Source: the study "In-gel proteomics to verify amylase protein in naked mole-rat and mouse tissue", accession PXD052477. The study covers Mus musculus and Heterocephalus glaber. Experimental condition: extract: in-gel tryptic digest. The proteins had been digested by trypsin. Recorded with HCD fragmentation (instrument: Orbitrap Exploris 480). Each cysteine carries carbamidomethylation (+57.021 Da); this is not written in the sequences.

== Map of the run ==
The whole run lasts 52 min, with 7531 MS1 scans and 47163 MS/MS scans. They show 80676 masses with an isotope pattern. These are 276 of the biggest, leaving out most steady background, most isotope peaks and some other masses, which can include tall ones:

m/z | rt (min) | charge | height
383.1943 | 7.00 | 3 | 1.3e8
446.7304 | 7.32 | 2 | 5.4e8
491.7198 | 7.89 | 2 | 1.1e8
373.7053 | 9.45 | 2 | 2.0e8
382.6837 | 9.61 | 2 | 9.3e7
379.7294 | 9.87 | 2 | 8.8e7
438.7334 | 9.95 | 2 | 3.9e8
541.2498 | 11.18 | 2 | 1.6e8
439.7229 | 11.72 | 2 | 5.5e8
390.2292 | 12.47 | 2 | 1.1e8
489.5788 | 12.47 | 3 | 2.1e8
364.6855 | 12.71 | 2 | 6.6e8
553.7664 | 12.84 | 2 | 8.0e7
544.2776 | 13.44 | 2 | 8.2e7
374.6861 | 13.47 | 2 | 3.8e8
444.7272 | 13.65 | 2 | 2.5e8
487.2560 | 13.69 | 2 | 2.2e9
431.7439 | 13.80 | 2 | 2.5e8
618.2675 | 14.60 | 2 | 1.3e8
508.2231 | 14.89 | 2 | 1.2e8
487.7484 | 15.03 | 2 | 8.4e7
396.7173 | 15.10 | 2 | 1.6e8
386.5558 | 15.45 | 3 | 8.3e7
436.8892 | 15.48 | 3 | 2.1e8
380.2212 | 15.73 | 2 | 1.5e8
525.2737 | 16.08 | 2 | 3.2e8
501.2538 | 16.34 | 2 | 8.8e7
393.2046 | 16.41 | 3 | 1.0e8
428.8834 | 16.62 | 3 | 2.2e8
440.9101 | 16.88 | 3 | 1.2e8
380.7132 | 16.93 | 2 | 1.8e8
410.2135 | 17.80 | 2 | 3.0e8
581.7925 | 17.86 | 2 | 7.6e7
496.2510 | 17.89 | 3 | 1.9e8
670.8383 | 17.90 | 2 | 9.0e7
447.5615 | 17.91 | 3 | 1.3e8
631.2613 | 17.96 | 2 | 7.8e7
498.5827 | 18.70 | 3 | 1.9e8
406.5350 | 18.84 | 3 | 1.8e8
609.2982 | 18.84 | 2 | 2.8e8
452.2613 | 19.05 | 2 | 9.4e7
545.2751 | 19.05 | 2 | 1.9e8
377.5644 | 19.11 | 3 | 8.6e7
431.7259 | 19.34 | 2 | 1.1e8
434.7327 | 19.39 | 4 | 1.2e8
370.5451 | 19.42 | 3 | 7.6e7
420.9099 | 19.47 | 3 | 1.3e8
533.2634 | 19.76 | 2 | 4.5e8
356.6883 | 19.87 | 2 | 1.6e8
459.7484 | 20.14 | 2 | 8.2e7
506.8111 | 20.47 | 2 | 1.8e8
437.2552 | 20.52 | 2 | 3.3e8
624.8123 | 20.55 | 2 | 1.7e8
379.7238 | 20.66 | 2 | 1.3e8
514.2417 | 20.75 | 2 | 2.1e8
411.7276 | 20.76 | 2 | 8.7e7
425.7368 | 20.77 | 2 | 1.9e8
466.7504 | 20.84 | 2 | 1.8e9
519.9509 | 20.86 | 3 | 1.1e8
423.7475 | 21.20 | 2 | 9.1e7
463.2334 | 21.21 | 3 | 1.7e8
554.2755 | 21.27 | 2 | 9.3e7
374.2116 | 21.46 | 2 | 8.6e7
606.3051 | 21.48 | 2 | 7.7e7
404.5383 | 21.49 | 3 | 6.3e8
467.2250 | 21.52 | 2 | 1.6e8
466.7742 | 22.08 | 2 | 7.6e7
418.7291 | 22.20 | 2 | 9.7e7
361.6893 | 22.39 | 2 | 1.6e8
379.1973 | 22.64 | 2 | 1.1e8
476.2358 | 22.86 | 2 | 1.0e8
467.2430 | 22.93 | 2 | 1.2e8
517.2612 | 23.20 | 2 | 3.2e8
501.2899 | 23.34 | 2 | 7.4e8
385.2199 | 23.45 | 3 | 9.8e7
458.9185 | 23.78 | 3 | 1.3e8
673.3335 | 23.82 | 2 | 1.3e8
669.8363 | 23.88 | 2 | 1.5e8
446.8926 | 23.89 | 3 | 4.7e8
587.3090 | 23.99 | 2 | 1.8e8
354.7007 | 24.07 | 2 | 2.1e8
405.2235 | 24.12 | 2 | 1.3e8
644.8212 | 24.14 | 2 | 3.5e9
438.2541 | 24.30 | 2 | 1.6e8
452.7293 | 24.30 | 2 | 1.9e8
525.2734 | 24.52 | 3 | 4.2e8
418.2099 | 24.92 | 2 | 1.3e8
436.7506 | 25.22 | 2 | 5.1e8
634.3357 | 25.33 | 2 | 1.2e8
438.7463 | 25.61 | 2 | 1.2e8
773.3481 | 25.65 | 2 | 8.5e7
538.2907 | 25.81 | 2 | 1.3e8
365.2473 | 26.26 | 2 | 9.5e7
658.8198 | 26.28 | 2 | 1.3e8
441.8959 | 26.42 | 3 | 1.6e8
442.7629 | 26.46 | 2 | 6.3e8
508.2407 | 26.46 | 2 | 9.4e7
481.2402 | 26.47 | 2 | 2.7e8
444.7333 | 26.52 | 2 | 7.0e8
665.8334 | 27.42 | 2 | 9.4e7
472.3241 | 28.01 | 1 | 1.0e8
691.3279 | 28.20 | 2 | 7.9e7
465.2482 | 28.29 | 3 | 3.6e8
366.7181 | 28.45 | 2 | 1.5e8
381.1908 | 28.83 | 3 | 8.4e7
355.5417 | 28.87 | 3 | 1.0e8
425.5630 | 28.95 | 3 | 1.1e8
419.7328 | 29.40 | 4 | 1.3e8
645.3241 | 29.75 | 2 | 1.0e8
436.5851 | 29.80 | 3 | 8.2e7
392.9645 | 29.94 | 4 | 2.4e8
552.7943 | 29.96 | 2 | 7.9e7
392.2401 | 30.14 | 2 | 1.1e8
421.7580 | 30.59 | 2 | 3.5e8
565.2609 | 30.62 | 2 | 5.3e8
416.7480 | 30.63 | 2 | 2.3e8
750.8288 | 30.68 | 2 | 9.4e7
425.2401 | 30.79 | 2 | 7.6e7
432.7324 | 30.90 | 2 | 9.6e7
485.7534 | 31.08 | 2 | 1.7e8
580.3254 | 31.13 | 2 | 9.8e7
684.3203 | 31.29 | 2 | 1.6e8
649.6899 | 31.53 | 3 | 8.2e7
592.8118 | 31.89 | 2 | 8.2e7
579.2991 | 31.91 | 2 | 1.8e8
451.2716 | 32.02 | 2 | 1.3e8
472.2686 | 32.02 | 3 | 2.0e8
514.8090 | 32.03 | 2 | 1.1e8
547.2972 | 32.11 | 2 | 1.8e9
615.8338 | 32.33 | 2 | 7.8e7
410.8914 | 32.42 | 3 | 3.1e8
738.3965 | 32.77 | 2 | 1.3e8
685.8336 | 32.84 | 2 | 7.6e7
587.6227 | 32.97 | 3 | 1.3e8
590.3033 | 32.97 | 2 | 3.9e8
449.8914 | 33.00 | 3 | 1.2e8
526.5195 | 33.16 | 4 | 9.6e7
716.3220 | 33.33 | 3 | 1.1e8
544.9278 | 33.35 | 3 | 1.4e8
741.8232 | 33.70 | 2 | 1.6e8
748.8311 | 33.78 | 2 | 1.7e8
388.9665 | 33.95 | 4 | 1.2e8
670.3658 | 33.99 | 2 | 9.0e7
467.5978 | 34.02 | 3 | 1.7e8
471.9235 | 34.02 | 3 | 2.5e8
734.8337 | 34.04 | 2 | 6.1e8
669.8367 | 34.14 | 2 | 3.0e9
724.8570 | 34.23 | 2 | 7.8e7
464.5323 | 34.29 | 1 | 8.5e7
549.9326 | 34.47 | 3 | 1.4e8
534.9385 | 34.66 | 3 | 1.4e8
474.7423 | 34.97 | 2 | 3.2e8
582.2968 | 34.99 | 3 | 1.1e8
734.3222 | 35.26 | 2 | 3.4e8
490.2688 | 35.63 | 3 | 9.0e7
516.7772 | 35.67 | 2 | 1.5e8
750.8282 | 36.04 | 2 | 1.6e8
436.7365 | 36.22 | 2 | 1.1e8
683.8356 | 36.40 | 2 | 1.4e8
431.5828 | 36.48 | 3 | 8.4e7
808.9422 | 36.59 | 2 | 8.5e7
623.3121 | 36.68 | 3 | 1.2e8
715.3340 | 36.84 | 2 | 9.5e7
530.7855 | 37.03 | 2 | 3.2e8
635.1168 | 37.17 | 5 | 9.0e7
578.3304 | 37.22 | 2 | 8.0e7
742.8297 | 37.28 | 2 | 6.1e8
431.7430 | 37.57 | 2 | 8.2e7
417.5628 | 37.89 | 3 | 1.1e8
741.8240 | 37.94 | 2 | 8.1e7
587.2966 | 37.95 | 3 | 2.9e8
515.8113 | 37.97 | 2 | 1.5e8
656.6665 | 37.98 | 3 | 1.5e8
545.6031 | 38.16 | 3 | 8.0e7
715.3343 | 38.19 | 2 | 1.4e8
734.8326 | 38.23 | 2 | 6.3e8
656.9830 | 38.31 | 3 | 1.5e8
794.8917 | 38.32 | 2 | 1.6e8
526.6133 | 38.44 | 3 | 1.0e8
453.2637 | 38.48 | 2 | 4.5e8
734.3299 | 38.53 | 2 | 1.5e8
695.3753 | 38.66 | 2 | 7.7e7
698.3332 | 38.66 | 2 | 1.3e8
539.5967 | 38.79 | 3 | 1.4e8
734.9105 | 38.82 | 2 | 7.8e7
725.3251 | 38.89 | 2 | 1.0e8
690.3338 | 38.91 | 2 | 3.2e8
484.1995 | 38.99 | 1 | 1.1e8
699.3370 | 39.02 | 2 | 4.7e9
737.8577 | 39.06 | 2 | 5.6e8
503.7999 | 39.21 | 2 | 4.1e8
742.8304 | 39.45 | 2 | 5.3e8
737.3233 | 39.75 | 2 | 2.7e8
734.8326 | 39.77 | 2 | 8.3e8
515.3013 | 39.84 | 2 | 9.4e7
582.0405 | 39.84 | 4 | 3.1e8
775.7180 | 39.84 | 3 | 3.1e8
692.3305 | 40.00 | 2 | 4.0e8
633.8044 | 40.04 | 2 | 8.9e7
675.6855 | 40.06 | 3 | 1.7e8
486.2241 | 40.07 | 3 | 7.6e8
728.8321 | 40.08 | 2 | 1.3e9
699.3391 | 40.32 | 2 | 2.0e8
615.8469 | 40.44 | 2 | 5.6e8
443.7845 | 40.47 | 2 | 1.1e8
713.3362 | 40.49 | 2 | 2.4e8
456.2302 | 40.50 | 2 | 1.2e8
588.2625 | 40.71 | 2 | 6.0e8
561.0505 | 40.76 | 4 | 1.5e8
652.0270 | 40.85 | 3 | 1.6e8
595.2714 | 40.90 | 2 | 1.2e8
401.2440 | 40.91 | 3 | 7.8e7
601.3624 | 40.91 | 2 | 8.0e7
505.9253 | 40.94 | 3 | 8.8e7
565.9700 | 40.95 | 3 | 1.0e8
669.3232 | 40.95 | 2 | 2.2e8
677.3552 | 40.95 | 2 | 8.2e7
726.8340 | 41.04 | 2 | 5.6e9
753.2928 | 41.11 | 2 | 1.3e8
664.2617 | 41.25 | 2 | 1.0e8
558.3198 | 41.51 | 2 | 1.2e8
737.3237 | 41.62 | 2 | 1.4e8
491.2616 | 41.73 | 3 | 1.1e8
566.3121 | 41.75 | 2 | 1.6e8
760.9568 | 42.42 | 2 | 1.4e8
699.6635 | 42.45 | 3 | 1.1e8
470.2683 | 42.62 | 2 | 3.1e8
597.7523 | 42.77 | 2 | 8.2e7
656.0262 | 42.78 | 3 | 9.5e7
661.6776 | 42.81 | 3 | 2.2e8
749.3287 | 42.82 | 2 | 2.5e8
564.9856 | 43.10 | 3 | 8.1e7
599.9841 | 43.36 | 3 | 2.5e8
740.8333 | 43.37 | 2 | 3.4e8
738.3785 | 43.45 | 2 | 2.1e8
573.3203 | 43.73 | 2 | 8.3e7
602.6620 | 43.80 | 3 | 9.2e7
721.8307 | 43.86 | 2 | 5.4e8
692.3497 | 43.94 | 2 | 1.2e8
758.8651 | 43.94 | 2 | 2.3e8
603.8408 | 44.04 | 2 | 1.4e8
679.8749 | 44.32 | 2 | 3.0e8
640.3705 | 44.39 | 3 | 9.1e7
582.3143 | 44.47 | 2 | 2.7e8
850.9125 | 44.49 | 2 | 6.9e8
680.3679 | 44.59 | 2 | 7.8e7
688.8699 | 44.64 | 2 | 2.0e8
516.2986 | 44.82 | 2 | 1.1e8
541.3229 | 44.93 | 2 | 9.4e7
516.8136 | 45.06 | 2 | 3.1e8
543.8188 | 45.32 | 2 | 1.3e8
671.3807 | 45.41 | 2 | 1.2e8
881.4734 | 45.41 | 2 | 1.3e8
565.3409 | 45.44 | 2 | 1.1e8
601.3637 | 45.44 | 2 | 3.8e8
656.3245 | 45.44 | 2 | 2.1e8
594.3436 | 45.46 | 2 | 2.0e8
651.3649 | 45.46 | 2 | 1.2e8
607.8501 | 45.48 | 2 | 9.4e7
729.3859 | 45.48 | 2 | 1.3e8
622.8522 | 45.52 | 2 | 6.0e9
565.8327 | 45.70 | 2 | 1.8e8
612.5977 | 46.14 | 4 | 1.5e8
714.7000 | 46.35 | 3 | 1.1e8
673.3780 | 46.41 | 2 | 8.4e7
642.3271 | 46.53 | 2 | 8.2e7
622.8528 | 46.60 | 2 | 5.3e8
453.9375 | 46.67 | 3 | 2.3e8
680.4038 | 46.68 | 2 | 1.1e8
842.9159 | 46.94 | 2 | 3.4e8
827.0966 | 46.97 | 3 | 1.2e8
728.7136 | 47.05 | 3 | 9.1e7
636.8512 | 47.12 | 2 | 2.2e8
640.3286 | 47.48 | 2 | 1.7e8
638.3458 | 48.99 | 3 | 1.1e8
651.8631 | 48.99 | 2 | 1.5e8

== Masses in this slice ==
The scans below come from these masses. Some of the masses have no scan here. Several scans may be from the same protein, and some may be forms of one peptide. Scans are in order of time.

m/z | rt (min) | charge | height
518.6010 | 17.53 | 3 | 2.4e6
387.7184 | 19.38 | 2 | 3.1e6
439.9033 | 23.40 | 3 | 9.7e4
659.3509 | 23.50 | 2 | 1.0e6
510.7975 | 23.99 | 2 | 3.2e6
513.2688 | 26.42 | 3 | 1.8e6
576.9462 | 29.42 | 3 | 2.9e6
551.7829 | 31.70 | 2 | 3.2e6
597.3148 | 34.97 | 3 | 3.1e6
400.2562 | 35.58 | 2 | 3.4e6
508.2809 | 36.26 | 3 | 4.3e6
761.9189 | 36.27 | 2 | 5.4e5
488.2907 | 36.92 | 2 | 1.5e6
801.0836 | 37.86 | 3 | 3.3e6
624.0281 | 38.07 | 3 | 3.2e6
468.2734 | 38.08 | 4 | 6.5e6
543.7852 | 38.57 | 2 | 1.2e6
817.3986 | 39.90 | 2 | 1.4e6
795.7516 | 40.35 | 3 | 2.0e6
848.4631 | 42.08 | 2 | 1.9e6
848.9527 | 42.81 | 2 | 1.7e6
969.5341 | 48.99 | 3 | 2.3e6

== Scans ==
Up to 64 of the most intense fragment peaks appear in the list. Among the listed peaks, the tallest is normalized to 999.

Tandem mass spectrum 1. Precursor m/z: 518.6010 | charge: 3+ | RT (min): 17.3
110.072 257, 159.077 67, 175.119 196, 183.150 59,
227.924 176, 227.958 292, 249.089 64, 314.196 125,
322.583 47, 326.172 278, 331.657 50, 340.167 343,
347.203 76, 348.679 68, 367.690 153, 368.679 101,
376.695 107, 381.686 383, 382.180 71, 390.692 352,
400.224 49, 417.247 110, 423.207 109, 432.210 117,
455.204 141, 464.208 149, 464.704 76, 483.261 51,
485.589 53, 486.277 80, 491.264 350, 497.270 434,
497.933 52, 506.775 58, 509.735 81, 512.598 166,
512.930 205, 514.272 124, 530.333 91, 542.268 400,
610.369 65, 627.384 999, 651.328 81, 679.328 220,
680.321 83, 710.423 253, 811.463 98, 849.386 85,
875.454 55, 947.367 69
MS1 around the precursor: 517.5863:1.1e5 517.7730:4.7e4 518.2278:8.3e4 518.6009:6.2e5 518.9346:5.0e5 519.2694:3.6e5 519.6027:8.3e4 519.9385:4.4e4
Match: RQQEHTM(+15.99)PILER
Assignment confidence: secure
From: Fatty acid synthase (FASN, A0A0N8EUW9, Heterocephalus glaber)
What each peak is:
y5: 627.384
prec-CH4SO^3: 497.270
b4: 542.268
b6-H2O^2: 381.686
b6^2: 390.692
b5^2: 340.167
imm. H: 110.072
y6-CH4SO: 710.423
b5: 679.328
prec-NH3^3: 512.930
y1: 175.119
prec-H2O^3: 512.598
b7^2: 464.208
b7-H2O^2: 455.204
y5^2: 314.196
a4: 514.272
y3: 417.247
y7-CH4SO: 811.463
y4: 530.333
b6-NH3^2: 382.180
internal TM(+15.99): 249.089
y8^2: 506.775
y7: 875.454
b5-NH3^2: 331.657
y3-NH3: 400.224

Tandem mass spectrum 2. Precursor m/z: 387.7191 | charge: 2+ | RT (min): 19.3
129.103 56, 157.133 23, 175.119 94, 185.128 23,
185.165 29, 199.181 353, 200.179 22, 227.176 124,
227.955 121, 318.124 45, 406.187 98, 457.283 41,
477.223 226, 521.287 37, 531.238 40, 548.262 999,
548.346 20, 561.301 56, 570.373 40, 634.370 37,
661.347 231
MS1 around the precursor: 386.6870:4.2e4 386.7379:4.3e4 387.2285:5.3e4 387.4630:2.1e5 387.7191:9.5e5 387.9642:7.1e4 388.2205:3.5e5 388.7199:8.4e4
Match: LLAAACR
Assignment confidence: secure
From: Fatty acid synthase (FASN, A0A0N8EUW9, Heterocephalus glaber)
What each peak is:
y5: 548.262
a2: 199.181
y6: 661.347
y4: 477.223
b2: 227.176
y3: 406.187
y1: 175.119
y2-NH3: 318.124
y5-NH3: 531.238
internal LA-CO: 157.133
internal LA: 185.128

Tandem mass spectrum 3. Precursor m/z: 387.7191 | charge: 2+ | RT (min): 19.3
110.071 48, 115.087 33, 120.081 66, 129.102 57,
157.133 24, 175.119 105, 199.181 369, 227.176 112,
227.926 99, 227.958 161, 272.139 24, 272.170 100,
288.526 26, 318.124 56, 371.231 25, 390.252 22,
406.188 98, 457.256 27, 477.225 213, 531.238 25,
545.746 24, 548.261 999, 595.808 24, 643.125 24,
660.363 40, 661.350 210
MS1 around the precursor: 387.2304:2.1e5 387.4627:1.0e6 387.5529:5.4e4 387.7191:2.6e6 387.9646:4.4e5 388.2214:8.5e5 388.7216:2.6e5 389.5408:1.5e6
The same precursor as scan 2 and at about the same time. Recurring here: scan 2's b2, y1, y3, y4, y5 and y6.
Match: LLAAACR
Assignment confidence: secure
From: Fatty acid synthase (FASN, A0A0N8EUW9, Heterocephalus glaber)
What each peak is:
y5: 548.261
a2: 199.181
y4: 477.225
y6: 661.350
b2: 227.176
y1: 175.119
y3: 406.188
y2-NH3: 318.124
y5-NH3: 531.238

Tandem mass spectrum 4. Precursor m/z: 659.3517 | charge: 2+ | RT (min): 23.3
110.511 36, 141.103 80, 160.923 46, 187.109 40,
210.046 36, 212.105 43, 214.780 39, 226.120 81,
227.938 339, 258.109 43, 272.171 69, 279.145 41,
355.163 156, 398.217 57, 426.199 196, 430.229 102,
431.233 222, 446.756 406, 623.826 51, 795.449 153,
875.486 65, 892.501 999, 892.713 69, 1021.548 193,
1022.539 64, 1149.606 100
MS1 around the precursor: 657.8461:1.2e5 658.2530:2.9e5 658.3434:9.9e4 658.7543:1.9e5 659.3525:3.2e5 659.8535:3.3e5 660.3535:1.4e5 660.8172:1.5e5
Match: APQEPPQQGLPR
Assignment confidence: secure
From: Fatty acid synthase (FASN, A0A0N8EUW9, Heterocephalus glaber)
What each peak is:
y8: 892.501
y8^2: 446.756
b4: 426.199
y9: 1021.548
internal PQE: 355.163
y7: 795.449
y10: 1149.606
internal PQ: 226.120
a2: 141.103
y2: 272.171
y8-NH3: 875.486
y11^2: 623.826
internal QE: 258.109
b3-H2O: 279.145

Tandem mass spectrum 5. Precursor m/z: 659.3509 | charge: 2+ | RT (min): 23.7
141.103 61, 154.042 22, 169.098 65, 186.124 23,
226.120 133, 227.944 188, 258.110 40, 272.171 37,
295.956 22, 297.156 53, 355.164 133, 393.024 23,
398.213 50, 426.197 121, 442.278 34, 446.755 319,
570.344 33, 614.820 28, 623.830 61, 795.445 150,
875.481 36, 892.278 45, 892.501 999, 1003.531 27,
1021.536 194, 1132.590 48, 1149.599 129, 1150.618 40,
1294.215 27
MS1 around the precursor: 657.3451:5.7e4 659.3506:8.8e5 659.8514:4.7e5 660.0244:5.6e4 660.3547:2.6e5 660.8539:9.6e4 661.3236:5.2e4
The same precursor as scan 4 and at about the same time. The peaks in common include scan 4's b4, y2, y7, y8, y8^2, y9, y10 and y11^2.
Match: APQEPPQQGLPR
Assignment confidence: secure
From: Fatty acid synthase (FASN, A0A0N8EUW9, Heterocephalus glaber)
What each peak is:
y8: 892.501
y8^2: 446.755
y9: 1021.536
y7: 795.445
internal PQ: 226.120
internal PQE: 355.164
y10: 1149.599
b4: 426.197
b2: 169.098
a2: 141.103
y11^2: 623.830
b3: 297.156
y10-NH3: 1132.590
internal QE: 258.110
y2: 272.171
y8-NH3: 875.481
y4: 442.278
y5: 570.344
y11-H2O^2: 614.820
y9-H2O: 1003.531

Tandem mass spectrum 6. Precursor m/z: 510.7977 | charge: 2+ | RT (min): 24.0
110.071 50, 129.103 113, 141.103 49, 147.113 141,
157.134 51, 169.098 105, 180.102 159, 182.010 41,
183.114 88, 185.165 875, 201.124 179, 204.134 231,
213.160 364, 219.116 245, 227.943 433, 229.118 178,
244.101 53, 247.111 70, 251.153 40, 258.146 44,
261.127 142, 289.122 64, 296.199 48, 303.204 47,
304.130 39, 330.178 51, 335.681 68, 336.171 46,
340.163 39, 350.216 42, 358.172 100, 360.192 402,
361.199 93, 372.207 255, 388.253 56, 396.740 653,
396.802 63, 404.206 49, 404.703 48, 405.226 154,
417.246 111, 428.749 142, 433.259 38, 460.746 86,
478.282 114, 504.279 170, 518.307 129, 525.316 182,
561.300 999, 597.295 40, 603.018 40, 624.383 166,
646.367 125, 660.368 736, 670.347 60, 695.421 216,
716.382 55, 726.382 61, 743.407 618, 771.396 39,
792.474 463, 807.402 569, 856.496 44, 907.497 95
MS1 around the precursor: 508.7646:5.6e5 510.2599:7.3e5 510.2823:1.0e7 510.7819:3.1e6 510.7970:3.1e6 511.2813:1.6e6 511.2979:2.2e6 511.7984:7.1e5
Match: IDPAVHLQK
Assignment confidence: secure
From: Fatty acid synthase (FASN, A0A0N8EUW9, Heterocephalus glaber)
What each peak is:
y7^2: 396.740
y7: 792.474
y6: 695.421
y4: 525.316
a2: 201.124
b2: 229.118
y5: 624.383
internal PAVH: 405.226
y1: 147.113
internal PAVHL: 518.307
internal PAVHLQ: 646.367
y1-H2O: 129.103
y8: 907.497
y3: 388.253
imm. H: 110.071
y2-NH3: 258.146
internal VHL: 350.216
Further peaks fit a co-eluting peptide: VIM(+15.99)VGSGGVGK (2+), giving y2 204.134, b2 213.160, y3 303.204, y5 417.246, y6 504.279, y7 561.300, y8 660.368, y9 807.402

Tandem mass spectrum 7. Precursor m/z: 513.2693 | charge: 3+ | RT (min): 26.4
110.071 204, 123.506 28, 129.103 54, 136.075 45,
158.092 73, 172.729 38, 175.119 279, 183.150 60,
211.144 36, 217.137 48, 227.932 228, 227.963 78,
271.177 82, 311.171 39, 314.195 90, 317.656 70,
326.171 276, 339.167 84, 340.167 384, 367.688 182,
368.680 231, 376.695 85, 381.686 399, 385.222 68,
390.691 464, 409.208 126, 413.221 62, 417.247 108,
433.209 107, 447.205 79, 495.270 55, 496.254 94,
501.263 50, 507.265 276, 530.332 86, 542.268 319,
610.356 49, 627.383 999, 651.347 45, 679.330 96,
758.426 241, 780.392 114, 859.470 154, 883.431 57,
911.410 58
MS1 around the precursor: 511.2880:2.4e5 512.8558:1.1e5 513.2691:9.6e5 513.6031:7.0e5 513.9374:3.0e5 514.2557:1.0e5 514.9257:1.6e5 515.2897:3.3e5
Relative to scan 1, this peptide measures about 16.00 Da lighter. Recurring here: scan 1's b5, b5^2, b6^2, y1, y3, y4, y5 and y5^2. Shifted by that mass: that scan's y7 to 859.470.
Match: RQQEHTMPILER
Assignment confidence: secure
From: Fatty acid synthase (FASN, A0A0N8EUW9, Heterocephalus glaber)
What each peak is:
y5: 627.383
b6^2: 390.691
b6-H2O^2: 381.686
b5^2: 340.167
b4: 542.268
y1: 175.119
prec-H2O^3: 507.265
y6: 758.426
imm. H: 110.071
y7: 859.470
y3: 417.247
b5: 679.330
y5^2: 314.195
y4: 530.332
b7-H2O^2: 447.205
y1-NH3: 158.092
b3: 413.221
internal PI-CO: 183.150
b7: 911.410
y5-NH3: 610.356
internal PI: 211.144

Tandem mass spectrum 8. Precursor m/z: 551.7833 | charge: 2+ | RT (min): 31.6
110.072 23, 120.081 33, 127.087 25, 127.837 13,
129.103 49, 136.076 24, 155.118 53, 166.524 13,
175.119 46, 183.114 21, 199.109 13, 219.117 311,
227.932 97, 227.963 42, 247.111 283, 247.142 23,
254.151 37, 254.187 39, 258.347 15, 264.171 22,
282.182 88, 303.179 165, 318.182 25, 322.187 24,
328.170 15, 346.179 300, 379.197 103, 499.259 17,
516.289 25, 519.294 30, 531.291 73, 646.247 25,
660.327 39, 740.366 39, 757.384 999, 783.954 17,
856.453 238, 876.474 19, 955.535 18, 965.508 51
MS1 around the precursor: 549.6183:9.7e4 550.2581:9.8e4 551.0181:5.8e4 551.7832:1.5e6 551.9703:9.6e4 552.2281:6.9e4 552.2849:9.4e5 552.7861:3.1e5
Match: M(+15.99)VVPELDGAR
Assignment confidence: secure
From: Fatty acid synthase (FASN, A0A0N8EUW9, Heterocephalus glaber)
What each peak is:
y7: 757.384
a2: 219.117
b3: 346.179
b2: 247.111
y8: 856.453
y3: 303.179
y7^2: 379.197
b3-CH4SO: 282.182
y5: 531.291
y1: 175.119
y7-NH3: 740.366
y6: 660.327
a3: 318.182
b2-CH4SO: 183.114
b3-H2O: 328.170

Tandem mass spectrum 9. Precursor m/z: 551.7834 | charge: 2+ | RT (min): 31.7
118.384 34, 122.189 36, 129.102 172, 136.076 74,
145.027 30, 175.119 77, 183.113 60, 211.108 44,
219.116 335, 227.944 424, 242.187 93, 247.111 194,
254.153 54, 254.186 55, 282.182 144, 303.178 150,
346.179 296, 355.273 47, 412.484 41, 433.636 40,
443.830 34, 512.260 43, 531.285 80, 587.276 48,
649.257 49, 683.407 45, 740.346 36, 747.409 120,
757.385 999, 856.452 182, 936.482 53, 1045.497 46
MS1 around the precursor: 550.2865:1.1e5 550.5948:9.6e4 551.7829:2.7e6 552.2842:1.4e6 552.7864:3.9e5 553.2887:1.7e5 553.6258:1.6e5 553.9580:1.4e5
Same precursor as scan 8 and at about the same time. The peaks in common include scan 8's b2, b3, y1, y3, y5, y7 and y8.
Match: M(+15.99)VVPELDGAR
Assignment confidence: secure
From: Fatty acid synthase (FASN, A0A0N8EUW9, Heterocephalus glaber)
What each peak is:
y7: 757.385
a2: 219.116
b3: 346.179
b2: 247.111
y8: 856.452
y3: 303.178
b3-CH4SO: 282.182
y5: 531.285
y1: 175.119
b2-CH4SO: 183.113

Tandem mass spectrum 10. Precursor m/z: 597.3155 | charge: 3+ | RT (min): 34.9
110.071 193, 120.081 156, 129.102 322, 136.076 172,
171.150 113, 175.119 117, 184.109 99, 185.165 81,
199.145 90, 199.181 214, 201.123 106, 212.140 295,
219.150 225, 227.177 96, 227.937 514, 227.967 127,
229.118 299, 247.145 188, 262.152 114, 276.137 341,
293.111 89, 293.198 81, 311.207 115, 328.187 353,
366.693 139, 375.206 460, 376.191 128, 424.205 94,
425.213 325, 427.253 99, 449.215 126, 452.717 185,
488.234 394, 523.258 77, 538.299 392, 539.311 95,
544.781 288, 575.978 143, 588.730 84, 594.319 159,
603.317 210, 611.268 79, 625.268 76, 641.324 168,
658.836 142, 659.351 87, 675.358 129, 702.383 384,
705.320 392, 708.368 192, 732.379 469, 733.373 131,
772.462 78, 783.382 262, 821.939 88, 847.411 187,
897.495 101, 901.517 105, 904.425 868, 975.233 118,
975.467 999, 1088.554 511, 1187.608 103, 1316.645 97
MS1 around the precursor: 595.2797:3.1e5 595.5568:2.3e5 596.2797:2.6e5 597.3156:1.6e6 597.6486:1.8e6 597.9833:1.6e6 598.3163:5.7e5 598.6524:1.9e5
Match: M(+15.99)KVVEVLAGDGHLYSR
Assignment confidence: secure
From: Fatty acid synthase (FASN, A0A0N8EUW9, Heterocephalus glaber)
What each peak is:
y9: 975.467
y8: 904.425
y10: 1088.554
y6: 732.379
b3: 375.206
y9^2: 488.234
y4: 538.299
b6: 702.383
internal VVE: 328.187
b2: 276.137
y3: 425.213
internal VE: 229.118
b2-CH4SO: 212.140
y10^2: 544.781
b5: 603.317
imm. H: 110.071
y13^2: 708.368
y7: 847.411
y8^2: 452.717
imm. Y: 136.076
y11^2: 594.319
prec-CH4SO^3: 575.978
y12^2: 658.836
y6^2: 366.693
y5: 675.358
y1: 175.119
b3-CH4SO: 311.207
y2: 262.152
internal VV-CO: 171.150
internal VE-CO: 201.123
y11: 1187.608
internal VVEV: 427.253
y12: 1316.645
y7^2: 424.205
internal VV: 199.145
y15^2: 821.939

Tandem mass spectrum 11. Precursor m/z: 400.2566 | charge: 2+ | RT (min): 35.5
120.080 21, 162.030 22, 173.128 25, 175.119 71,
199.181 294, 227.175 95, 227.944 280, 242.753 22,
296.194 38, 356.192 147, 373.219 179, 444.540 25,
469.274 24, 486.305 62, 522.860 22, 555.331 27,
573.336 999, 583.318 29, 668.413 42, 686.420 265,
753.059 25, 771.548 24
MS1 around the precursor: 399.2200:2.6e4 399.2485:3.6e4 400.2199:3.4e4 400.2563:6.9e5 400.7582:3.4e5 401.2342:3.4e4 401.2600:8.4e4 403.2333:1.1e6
Match: ILSLPTR
Assignment confidence: secure
From: Fatty acid synthase (FASN, A0A0N8EUW9, Heterocephalus glaber)
What each peak is:
y5: 573.336
a2: 199.181
y6: 686.420
y3: 373.219
y3-NH3: 356.192
b2: 227.175
y1: 175.119
y4: 486.305
y6-H2O: 668.413
b3-H2O: 296.194
y5-H2O: 555.331
y4-NH3: 469.274

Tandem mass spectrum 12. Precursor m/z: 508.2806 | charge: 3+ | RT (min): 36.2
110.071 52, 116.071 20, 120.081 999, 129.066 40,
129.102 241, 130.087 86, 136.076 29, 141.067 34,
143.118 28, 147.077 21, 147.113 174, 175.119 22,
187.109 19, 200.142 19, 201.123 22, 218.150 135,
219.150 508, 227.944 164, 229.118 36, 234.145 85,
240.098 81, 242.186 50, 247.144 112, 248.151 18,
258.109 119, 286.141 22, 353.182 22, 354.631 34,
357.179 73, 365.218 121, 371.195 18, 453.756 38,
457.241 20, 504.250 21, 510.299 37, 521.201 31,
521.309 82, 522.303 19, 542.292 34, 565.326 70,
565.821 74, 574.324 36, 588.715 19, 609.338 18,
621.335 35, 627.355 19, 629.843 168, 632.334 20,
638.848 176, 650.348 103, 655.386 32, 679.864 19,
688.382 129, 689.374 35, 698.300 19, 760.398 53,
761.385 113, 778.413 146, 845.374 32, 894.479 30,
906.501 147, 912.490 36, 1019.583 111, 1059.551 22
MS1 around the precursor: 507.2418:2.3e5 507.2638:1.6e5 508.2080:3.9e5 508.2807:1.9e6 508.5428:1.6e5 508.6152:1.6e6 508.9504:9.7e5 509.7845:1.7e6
Match: FVEQLKQEGVFAK
Assignment confidence: secure
From: Fatty acid synthase (FASN, A0A0N8EUW9, Heterocephalus glaber)
What each peak is:
imm. F: 120.081
a2: 219.150
y1-H2O: 129.102
y11^2: 638.848
y1: 147.113
y11-H2O^2: 629.843
y8: 906.501
y7: 778.413
y2: 218.150
y12^2: 688.382
y3: 365.218
internal EQ: 258.109
y7-NH3: 761.385
b2: 247.144
y9: 1019.583
y6: 650.348
y1-NH3: 130.087
y5: 521.309
internal EQ-H2O: 240.098
y10-NH3^2: 565.821
internal VEQ: 357.179
y10-H2O^2: 565.326
y7-H2O: 760.398
internal LK: 242.186
y8^2: 453.756
y9^2: 510.299
internal VE: 229.118
y10^2: 574.324
internal EQL-H2O: 353.182
y2-NH3: 201.123
internal EGV: 286.141
b9: 1059.551
b4: 504.250
y6-H2O: 632.334
b12-H2O^2: 679.864
internal EQL: 371.195

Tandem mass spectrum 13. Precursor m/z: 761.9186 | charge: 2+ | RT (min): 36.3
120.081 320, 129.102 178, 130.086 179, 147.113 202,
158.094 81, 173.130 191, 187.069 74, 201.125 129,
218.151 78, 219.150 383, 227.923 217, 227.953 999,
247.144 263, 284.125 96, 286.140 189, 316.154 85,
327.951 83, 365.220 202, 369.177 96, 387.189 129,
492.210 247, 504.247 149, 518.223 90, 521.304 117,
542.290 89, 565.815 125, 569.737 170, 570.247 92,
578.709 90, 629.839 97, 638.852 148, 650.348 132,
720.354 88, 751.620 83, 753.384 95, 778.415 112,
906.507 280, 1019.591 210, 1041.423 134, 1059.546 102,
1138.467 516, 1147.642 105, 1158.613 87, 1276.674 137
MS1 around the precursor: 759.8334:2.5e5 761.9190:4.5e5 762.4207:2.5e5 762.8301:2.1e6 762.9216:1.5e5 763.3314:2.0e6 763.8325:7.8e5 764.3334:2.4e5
The same neutral mass as scan 12, in a different charge state and at about the same time. Recurring here: that scan's y2, y3, y5, y6, y7, y8, y9 and y11^2.
Match: FVEQLKQEGVFAK
Assignment confidence: secure
From: Fatty acid synthase (FASN, A0A0N8EUW9, Heterocephalus glaber)
What each peak is:
a2: 219.150
imm. F: 120.081
y8: 906.507
b2: 247.144
y9: 1019.591
y1: 147.113
y3: 365.220
internal EGV: 286.140
y1-NH3: 130.086
y1-H2O: 129.102
b4: 504.247
y11^2: 638.852
y11: 1276.674
y6: 650.348
y2-NH3: 201.125
y10-NH3^2: 565.815
y5: 521.304
y7: 778.415
y10: 1147.642
b9: 1059.546
y11-H2O^2: 629.839
b10: 1158.613
y2: 218.151

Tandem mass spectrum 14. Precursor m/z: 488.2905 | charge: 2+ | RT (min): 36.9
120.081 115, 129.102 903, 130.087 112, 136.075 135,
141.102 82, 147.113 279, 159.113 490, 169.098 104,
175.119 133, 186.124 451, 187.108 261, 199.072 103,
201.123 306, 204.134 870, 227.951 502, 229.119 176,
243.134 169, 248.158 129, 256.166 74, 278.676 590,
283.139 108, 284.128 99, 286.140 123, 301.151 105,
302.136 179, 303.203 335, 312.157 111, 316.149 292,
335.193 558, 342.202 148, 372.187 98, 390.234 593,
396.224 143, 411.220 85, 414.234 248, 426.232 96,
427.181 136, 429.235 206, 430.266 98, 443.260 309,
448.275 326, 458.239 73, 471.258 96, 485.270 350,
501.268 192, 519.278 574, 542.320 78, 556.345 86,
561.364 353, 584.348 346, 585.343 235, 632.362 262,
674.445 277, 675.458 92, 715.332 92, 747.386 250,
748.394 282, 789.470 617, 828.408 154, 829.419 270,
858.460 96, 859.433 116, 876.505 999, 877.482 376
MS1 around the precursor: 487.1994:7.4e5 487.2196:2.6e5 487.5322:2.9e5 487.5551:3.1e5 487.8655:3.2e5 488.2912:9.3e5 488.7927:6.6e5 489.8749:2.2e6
Match: VSDLLLSTK
Assignment confidence: secure
From: Fatty acid synthase (FASN, A0A0N8EUW9, Heterocephalus glaber)
What each peak is:
y8: 876.505
y1-H2O: 129.102
y7: 789.470
y3: 335.193
a2: 159.113
y5: 561.364
y4: 448.275
internal SDL: 316.149
y1: 147.113
y6: 674.445
b2: 187.108
internal SDLL: 429.235
b3: 302.136
internal DLL: 342.202
y2: 248.158
y1-NH3: 130.087
b2-H2O: 169.098
b3-H2O: 284.128
y4-H2O: 430.266
Further peaks fit a co-eluting peptide: LGKDAVEDLESVGK (3+), giving y2 204.134, y3 303.203, y4 390.234, b4 414.234, b5 485.270, y5 519.278, y6 632.362, y7 747.386, b8 828.408

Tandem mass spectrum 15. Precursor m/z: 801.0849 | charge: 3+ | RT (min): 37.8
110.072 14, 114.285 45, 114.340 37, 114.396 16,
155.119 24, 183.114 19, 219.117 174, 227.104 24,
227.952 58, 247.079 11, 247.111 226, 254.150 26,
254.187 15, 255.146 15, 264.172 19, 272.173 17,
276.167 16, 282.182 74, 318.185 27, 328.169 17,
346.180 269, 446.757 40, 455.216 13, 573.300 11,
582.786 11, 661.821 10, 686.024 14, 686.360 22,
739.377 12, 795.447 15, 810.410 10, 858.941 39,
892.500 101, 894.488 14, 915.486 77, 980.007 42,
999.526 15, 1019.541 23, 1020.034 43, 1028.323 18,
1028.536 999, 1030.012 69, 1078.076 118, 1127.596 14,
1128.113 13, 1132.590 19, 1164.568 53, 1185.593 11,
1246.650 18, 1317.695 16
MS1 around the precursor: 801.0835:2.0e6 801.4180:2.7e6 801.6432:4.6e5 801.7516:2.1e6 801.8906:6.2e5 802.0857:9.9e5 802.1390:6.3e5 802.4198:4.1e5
Against scan 8, the neutral mass is about 1298.68 Da heavier. Shared peaks include scan 8's b2 and b3. Shifted by that mass, divided by the ion's charge: scan 8's y7^2 to 1028.536 (y19^2 here).
Match: M(+15.99)VVPELDGARAPQEPPQQGLPR
Assignment confidence: secure
From: Fatty acid synthase (FASN, A0A0N8EUW9, Heterocephalus glaber)
What each peak is:
y19^2: 1028.536
b3: 346.180
b2: 247.111
a2: 219.117
y20^2: 1078.076
y8: 892.500
y17^2: 915.486
b3-CH4SO: 282.182
y19-H2O^2 iso1: 1020.034
y18^2: 980.007
y8^2: 446.757
y16^2: 858.941
a3: 318.185
internal PE: 227.104
y19-H2O^2: 1019.541
y19^3 iso1: 686.360
y10-NH3: 1132.590
b2-CH4SO: 183.114
y11: 1246.650
y2: 272.173
b3-H2O: 328.169
y12: 1317.695
y2-NH3: 255.146
y7: 795.447
y19^3: 686.024
y21^2: 1127.596
internal PELD: 455.216

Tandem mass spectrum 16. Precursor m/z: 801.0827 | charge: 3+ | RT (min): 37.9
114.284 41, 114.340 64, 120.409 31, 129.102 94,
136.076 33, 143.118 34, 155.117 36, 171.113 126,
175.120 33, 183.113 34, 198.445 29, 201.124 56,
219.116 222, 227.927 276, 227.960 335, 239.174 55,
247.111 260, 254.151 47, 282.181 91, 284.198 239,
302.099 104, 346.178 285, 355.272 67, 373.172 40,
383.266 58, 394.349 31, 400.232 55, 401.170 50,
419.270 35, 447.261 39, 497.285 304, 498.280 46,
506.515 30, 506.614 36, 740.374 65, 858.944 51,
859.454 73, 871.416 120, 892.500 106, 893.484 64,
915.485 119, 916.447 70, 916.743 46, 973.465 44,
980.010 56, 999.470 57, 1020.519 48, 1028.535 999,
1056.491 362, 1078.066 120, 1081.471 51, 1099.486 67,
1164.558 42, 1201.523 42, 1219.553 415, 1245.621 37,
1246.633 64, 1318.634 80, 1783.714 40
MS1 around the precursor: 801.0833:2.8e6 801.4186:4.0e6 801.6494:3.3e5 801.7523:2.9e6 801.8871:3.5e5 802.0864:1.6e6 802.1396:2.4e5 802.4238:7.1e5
The same precursor as scan 15 and at about the same time. Recurring here: that scan's b2, b3, y8, y16^2, y17^2, y18^2, y19^2 and y20^2.
Match: M(+15.99)VVPELDGARAPQEPPQQGLPR
Assignment confidence: probable
From: Fatty acid synthase (FASN, A0A0N8EUW9, Heterocephalus glaber)
What each peak is:
y19^2: 1028.535
b3: 346.178
b2: 247.111
a2: 219.116
y20^2: 1078.066
y17^2: 915.485
y8: 892.500
b3-CH4SO: 282.181
b17^2: 916.447
y18^2: 980.010
y16^2: 858.944
b2-CH4SO: 183.113
y1: 175.120
Further peaks fit a co-eluting peptide: VALVYGQMNEPPGAR (2+), giving b2 171.113, b3 284.198, b4 383.266, y4 400.232, y5 497.285, y7 740.374, y9 999.470, y10 1056.491, y11 1219.553

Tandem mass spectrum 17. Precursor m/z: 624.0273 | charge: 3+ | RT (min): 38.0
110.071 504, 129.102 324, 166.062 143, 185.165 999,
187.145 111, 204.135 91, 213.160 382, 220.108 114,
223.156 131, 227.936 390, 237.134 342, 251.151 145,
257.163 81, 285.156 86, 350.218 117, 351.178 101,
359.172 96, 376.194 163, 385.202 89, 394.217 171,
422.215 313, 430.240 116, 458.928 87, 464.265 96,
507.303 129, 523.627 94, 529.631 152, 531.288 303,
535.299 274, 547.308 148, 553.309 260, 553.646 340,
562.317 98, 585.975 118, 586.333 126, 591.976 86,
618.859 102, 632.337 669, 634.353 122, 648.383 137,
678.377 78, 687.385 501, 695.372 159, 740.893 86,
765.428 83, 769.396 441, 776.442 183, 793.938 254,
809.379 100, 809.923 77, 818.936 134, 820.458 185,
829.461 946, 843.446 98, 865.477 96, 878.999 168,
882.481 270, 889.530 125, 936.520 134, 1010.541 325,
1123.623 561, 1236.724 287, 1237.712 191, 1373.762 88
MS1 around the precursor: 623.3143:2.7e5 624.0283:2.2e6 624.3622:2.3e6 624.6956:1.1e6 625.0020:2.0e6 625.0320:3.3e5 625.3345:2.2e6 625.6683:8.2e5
Match: IVAGGVHILQLHTTSAPR
Assignment confidence: secure
From: Fatty acid synthase (FASN, A0A0N8EUW9, Heterocephalus glaber)
What each peak is:
a2: 185.165
y16^2: 829.461
y6: 632.337
y10: 1123.623
imm. H: 110.071
y12^2: 687.385
y7: 769.396
b2: 213.160
internal VH: 237.134
y9: 1010.541
y5: 531.288
y8: 882.481
y10-H2O^2: 553.309
y15^2: 793.938
y16-H2O^2: 820.458
y17^2: 878.999
y7-H2O^2: 376.194
y15^3: 529.631
internal HI: 251.151
internal HI-CO: 223.156
y17^3: 586.333
internal VHI: 350.218
y4: 430.240
y11^2: 618.859
internal GGVH: 351.178
y10^2: 562.317
y7^2: 385.202
y12: 1373.762
internal VAGG: 285.156
y14^2: 765.428
y12-H2O^2: 678.377

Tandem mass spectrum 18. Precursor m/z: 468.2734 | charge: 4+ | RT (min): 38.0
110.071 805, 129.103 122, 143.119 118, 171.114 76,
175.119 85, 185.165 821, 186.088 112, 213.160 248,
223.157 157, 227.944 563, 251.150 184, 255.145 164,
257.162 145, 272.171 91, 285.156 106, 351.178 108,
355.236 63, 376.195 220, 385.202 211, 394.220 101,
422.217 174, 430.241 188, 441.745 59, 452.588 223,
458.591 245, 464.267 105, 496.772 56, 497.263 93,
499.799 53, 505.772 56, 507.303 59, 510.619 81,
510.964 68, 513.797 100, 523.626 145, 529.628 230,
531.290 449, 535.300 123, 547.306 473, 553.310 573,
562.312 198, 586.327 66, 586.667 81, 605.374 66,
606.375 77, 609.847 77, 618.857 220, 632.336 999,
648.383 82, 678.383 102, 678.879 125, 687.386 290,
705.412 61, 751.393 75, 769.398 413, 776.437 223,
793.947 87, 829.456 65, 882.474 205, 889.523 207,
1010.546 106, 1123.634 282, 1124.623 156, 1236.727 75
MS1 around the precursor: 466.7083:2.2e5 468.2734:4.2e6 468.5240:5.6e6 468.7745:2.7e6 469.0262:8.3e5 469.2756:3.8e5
Same neutral mass as scan 17, in a different charge state and at about the same time. Recurring here: that scan's y10, y10^2, y11^2, y12^2, y15^2, y15^3, y16^2 and y17^3.
Match: IVAGGVHILQLHTTSAPR
Assignment confidence: secure
From: Fatty acid synthase (FASN, A0A0N8EUW9, Heterocephalus glaber)
What each peak is:
y6: 632.336
a2: 185.165
imm. H: 110.071
y16^3: 553.310
y5: 531.290
y7: 769.398
y12^2: 687.386
y10: 1123.634
b2: 213.160
y12^3: 458.591
y15^3: 529.628
y7-H2O^2: 376.195
y11^2: 618.857
y7^2: 385.202
y8: 882.474
y10^2: 562.312
y4: 430.241
internal HI: 251.150
y2-NH3: 255.145
internal HI-CO: 223.157
y12-NH3^2: 678.879
internal VA-CO: 143.119
internal AGG: 186.088
internal GGVH: 351.178
y9: 1010.546
internal VAGG: 285.156
y12-H2O^2: 678.383
y9-NH3^2: 497.263
y2: 272.171
y15^2: 793.947
y1: 175.119
y17^3 iso1: 586.667
y14^3: 510.619
y11-H2O^2: 609.847
internal VA: 171.114
y11: 1236.727
y7-H2O: 751.393
y17^3: 586.327
y16^2: 829.456
internal ILQ: 355.236
y8^2: 441.745
y9^2: 505.772
y9-H2O^2: 496.772

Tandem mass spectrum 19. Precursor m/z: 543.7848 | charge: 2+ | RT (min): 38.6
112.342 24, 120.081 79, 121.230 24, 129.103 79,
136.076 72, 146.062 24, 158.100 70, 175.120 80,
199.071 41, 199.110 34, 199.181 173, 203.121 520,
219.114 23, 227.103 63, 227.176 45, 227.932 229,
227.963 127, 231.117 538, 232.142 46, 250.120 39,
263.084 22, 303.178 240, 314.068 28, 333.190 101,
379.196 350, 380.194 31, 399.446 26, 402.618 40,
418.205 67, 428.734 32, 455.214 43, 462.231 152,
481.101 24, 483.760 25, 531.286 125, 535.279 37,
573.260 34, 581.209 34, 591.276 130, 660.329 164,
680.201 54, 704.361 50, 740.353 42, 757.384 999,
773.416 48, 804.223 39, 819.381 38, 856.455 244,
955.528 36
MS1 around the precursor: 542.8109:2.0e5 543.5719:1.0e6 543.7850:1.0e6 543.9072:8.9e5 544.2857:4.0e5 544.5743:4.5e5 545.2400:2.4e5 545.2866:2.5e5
Compared with scan 8, this peptide measures about 16.00 Da lighter. Recurring here: scan 8's y1, y3, y5, y6, y7, y7^2 and y8. Shifted by that mass: scan 8's b2 to 231.117.
Match: MVVPELDGAR
Assignment confidence: secure
From: Fatty acid synthase (FASN, A0A0N8EUW9, Heterocephalus glaber)
What each peak is:
y7: 757.384
b2: 231.117
a2: 203.121
y7^2: 379.196
y8: 856.455
y3: 303.178
y6: 660.329
y5: 531.286
y1: 175.120
y4: 418.205
internal PE: 227.103
internal PELD: 455.214
y7-NH3: 740.353
y9: 955.528
internal PE-CO: 199.110
y8^2: 428.734

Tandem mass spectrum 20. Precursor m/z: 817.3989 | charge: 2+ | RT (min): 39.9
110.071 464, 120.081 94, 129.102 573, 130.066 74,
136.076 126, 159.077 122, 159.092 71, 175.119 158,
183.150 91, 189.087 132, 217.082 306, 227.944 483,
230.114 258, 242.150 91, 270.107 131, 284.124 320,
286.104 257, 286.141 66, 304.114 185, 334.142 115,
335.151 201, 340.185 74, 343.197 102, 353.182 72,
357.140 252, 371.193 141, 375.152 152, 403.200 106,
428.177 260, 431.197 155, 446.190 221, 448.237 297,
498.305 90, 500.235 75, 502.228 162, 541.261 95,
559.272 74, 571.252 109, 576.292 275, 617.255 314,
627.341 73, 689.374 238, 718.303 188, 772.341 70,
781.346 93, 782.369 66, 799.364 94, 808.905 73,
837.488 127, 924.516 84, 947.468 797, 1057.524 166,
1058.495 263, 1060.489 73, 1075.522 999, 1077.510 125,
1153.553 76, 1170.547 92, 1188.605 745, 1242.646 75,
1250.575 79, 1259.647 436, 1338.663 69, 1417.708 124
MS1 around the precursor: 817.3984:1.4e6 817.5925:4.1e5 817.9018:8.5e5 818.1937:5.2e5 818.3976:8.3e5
Match: SESAALQEELQLCR
Assignment confidence: secure
From: Fatty acid synthase (FASN, A0A0N8EUW9, Heterocephalus glaber)
What each peak is:
y8: 1075.522
y7: 947.468
y9: 1188.605
y10: 1259.647
b2: 217.082
y3: 448.237
y4: 576.292
b10: 1058.495
b5-H2O: 428.177
internal SAA: 230.114
b3-H2O: 286.104
b4-H2O: 357.140
y5: 689.374
b5: 446.190
y2: 335.151
b3: 304.114
y8-H2O: 1057.524
y1: 175.119
b4: 375.152
internal LQE: 371.193
a2: 189.087
y12: 1417.708
internal SA: 159.077
internal SAAL: 343.197
b6-H2O: 541.261
internal LQ: 242.150
internal LQEE: 500.235
b6: 559.272
internal LQE-H2O: 353.182

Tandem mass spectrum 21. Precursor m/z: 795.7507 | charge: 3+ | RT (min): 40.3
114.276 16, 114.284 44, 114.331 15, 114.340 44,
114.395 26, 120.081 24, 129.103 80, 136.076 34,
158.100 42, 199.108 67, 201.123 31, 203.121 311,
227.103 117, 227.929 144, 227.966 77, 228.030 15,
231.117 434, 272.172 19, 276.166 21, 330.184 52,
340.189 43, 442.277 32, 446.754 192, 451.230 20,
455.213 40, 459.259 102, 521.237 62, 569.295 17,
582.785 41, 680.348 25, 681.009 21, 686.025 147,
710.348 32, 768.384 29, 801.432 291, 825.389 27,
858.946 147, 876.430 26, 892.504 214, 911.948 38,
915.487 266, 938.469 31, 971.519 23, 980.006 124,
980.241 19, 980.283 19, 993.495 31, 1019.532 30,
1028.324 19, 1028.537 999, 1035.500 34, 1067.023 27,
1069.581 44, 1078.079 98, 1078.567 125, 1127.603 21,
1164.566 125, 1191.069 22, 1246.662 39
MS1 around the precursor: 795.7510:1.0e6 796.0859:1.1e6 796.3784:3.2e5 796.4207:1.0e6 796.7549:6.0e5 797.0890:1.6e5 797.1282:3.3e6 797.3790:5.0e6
Relative to scan 16, this peptide measures about 16.00 Da lighter. The peaks in common include scan 16's y8, y16^2, y17^2, y18^2, y19^2 and y20^2. Moved by the same mass: that scan's b2 to 231.117, b3 to 330.184.
Match: MVVPELDGARAPQEPPQQGLPR
Assignment confidence: secure
From: Fatty acid synthase (FASN, A0A0N8EUW9, Heterocephalus glaber)
What each peak is:
y19^2: 1028.537
b2: 231.117
a2: 203.121
y15^2: 801.432
y17^2: 915.487
y8: 892.504
y8^2: 446.754
y19^3: 686.025
y16^2: 858.946
y18^2: 980.006
internal PE: 227.103
y20^2: 1078.079
internal PE-CO: 199.108
b3: 330.184
internal PEL: 340.189
internal PELD: 455.213
y11: 1246.662
y4: 442.277
y19-H2O^2: 1019.532
y21^2: 1127.603
internal PPQQ: 451.230
y2: 272.172

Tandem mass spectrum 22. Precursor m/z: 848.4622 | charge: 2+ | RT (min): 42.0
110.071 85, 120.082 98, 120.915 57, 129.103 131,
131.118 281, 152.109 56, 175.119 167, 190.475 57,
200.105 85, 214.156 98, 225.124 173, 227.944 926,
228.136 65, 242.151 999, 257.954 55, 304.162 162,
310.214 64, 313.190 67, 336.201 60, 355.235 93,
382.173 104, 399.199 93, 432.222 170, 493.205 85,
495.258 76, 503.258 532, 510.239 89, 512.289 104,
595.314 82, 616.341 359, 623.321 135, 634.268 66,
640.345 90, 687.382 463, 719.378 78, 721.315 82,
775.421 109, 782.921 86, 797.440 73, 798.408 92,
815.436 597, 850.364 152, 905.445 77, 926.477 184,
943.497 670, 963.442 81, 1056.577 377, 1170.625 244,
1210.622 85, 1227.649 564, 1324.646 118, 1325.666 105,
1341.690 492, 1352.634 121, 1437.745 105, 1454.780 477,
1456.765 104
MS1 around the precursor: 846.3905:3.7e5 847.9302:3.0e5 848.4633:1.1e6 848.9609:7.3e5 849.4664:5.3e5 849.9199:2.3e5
Match: LQLNGNLQQALAQER
Assignment confidence: secure
From: Fatty acid synthase (FASN, A0A0N8EUW9, Heterocephalus glaber)
What each peak is:
b2: 242.151
y8: 943.497
y7: 815.436
y11: 1227.649
y4: 503.258
y12: 1341.690
y13: 1454.780
y6: 687.382
y9: 1056.577
y5: 616.341
y10: 1170.625
y8-NH3: 926.477
b2-NH3: 225.124
y3: 432.222
y1: 175.119
y2: 304.162
b6-NH3: 623.321
y13-NH3: 1437.745
a2: 214.156
b3: 355.235
internal LNGN: 399.199
y7-NH3: 798.408
b6: 640.345
y14-H2O^2: 782.921
y11-NH3: 1210.622
internal QA: 200.105
y13-NH3^2: 719.378
internal QAL: 313.190
internal LN: 228.136

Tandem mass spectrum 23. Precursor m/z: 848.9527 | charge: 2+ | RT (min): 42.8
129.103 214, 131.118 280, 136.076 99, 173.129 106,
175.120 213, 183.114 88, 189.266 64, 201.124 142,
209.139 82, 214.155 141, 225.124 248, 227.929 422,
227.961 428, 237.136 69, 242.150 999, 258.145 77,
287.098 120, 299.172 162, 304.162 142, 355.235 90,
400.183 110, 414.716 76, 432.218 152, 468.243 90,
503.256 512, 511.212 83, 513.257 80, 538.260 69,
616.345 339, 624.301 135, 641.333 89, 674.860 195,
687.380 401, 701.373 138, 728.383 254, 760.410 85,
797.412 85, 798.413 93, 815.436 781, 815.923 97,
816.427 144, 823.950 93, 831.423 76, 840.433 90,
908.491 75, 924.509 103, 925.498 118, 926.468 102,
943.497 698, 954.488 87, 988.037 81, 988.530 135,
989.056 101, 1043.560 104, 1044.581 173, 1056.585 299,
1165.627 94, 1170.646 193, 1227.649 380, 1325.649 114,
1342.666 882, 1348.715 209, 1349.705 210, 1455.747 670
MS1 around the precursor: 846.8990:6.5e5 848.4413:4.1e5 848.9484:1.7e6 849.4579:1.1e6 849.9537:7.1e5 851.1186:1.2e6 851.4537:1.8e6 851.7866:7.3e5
Compared with scan 22, this peptide measures about 0.98 Da heavier. Shared peaks include scan 22's y4, y5, y6, y7, y8, y9, y10 and y11. Moved by the same mass: scan 22's b6 to 641.333, y12 to 1342.666, y13 to 1455.747.
Match: LQLN(+0.98)GNLQQALAQER
Assignment confidence: secure
From: Fatty acid synthase (FASN, A0A0N8EUW9, Heterocephalus glaber)
What each peak is:
b2: 242.150
y12: 1342.666
y7: 815.436
y8: 943.497
y13: 1455.747
y4: 503.256
y6: 687.380
y11: 1227.649
y5: 616.345
y9: 1056.585
y13^2: 728.383
b2-NH3: 225.124
y1: 175.120
y10: 1170.646
y3: 432.218
y2: 304.162
a2: 214.155
b6-NH3: 624.301
internal N(+0.98)GN: 287.098
y8-H2O: 925.498
y12-NH3: 1325.649
internal LN(+0.98)GN: 400.183
y8-NH3: 926.468
y7-NH3: 798.413
prec-NH3^2: 840.433
b3: 355.235
b6: 641.333

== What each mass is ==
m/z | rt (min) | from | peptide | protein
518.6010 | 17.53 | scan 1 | RQQEHTM(+15.99)PILER | FASN
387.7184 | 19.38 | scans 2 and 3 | LLAAACR | FASN
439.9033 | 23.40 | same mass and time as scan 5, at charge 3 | APQEPPQQGLPR | FASN
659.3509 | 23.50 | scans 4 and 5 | APQEPPQQGLPR | FASN
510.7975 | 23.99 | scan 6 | IDPAVHLQK | FASN
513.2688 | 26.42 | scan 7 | RQQEHTMPILER | FASN
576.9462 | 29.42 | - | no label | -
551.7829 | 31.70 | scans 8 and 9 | M(+15.99)VVPELDGAR | FASN
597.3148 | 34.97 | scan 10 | M(+15.99)KVVEVLAGDGHLYSR | FASN
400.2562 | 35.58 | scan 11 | ILSLPTR | FASN
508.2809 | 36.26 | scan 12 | FVEQLKQEGVFAK | FASN
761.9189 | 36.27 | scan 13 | FVEQLKQEGVFAK | FASN
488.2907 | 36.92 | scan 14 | VSDLLLSTK | FASN
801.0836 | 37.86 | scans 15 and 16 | M(+15.99)VVPELDGARAPQEPPQQGLPR | FASN
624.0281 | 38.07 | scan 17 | IVAGGVHILQLHTTSAPR | FASN
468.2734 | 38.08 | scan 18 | IVAGGVHILQLHTTSAPR | FASN
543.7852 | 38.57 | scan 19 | MVVPELDGAR | FASN
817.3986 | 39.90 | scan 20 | SESAALQEELQLCR | FASN
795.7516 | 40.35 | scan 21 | MVVPELDGARAPQEPPQQGLPR | FASN
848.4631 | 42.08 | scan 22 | LQLNGNLQQALAQER | FASN
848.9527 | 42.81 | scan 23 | LQLN(+0.98)GNLQQALAQER | FASN
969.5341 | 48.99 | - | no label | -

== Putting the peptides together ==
- Scans 1, 2, 3, 4, 5, 6, 7, 8, 9, 10, 11, 12, 13, 14, 15, 16, 17, 18, 19, 20, 21, 22 and 23: 13 peptides of Fatty acid synthase (FASN, A0A0N8EUW9, Heterocephalus glaber). These scans cover residues 534-542, 661-673, 1046-1052, 1058-1066, 1088-1117, 1130-1143, 1160-1203 and 1237-1252 of its 2506 residues.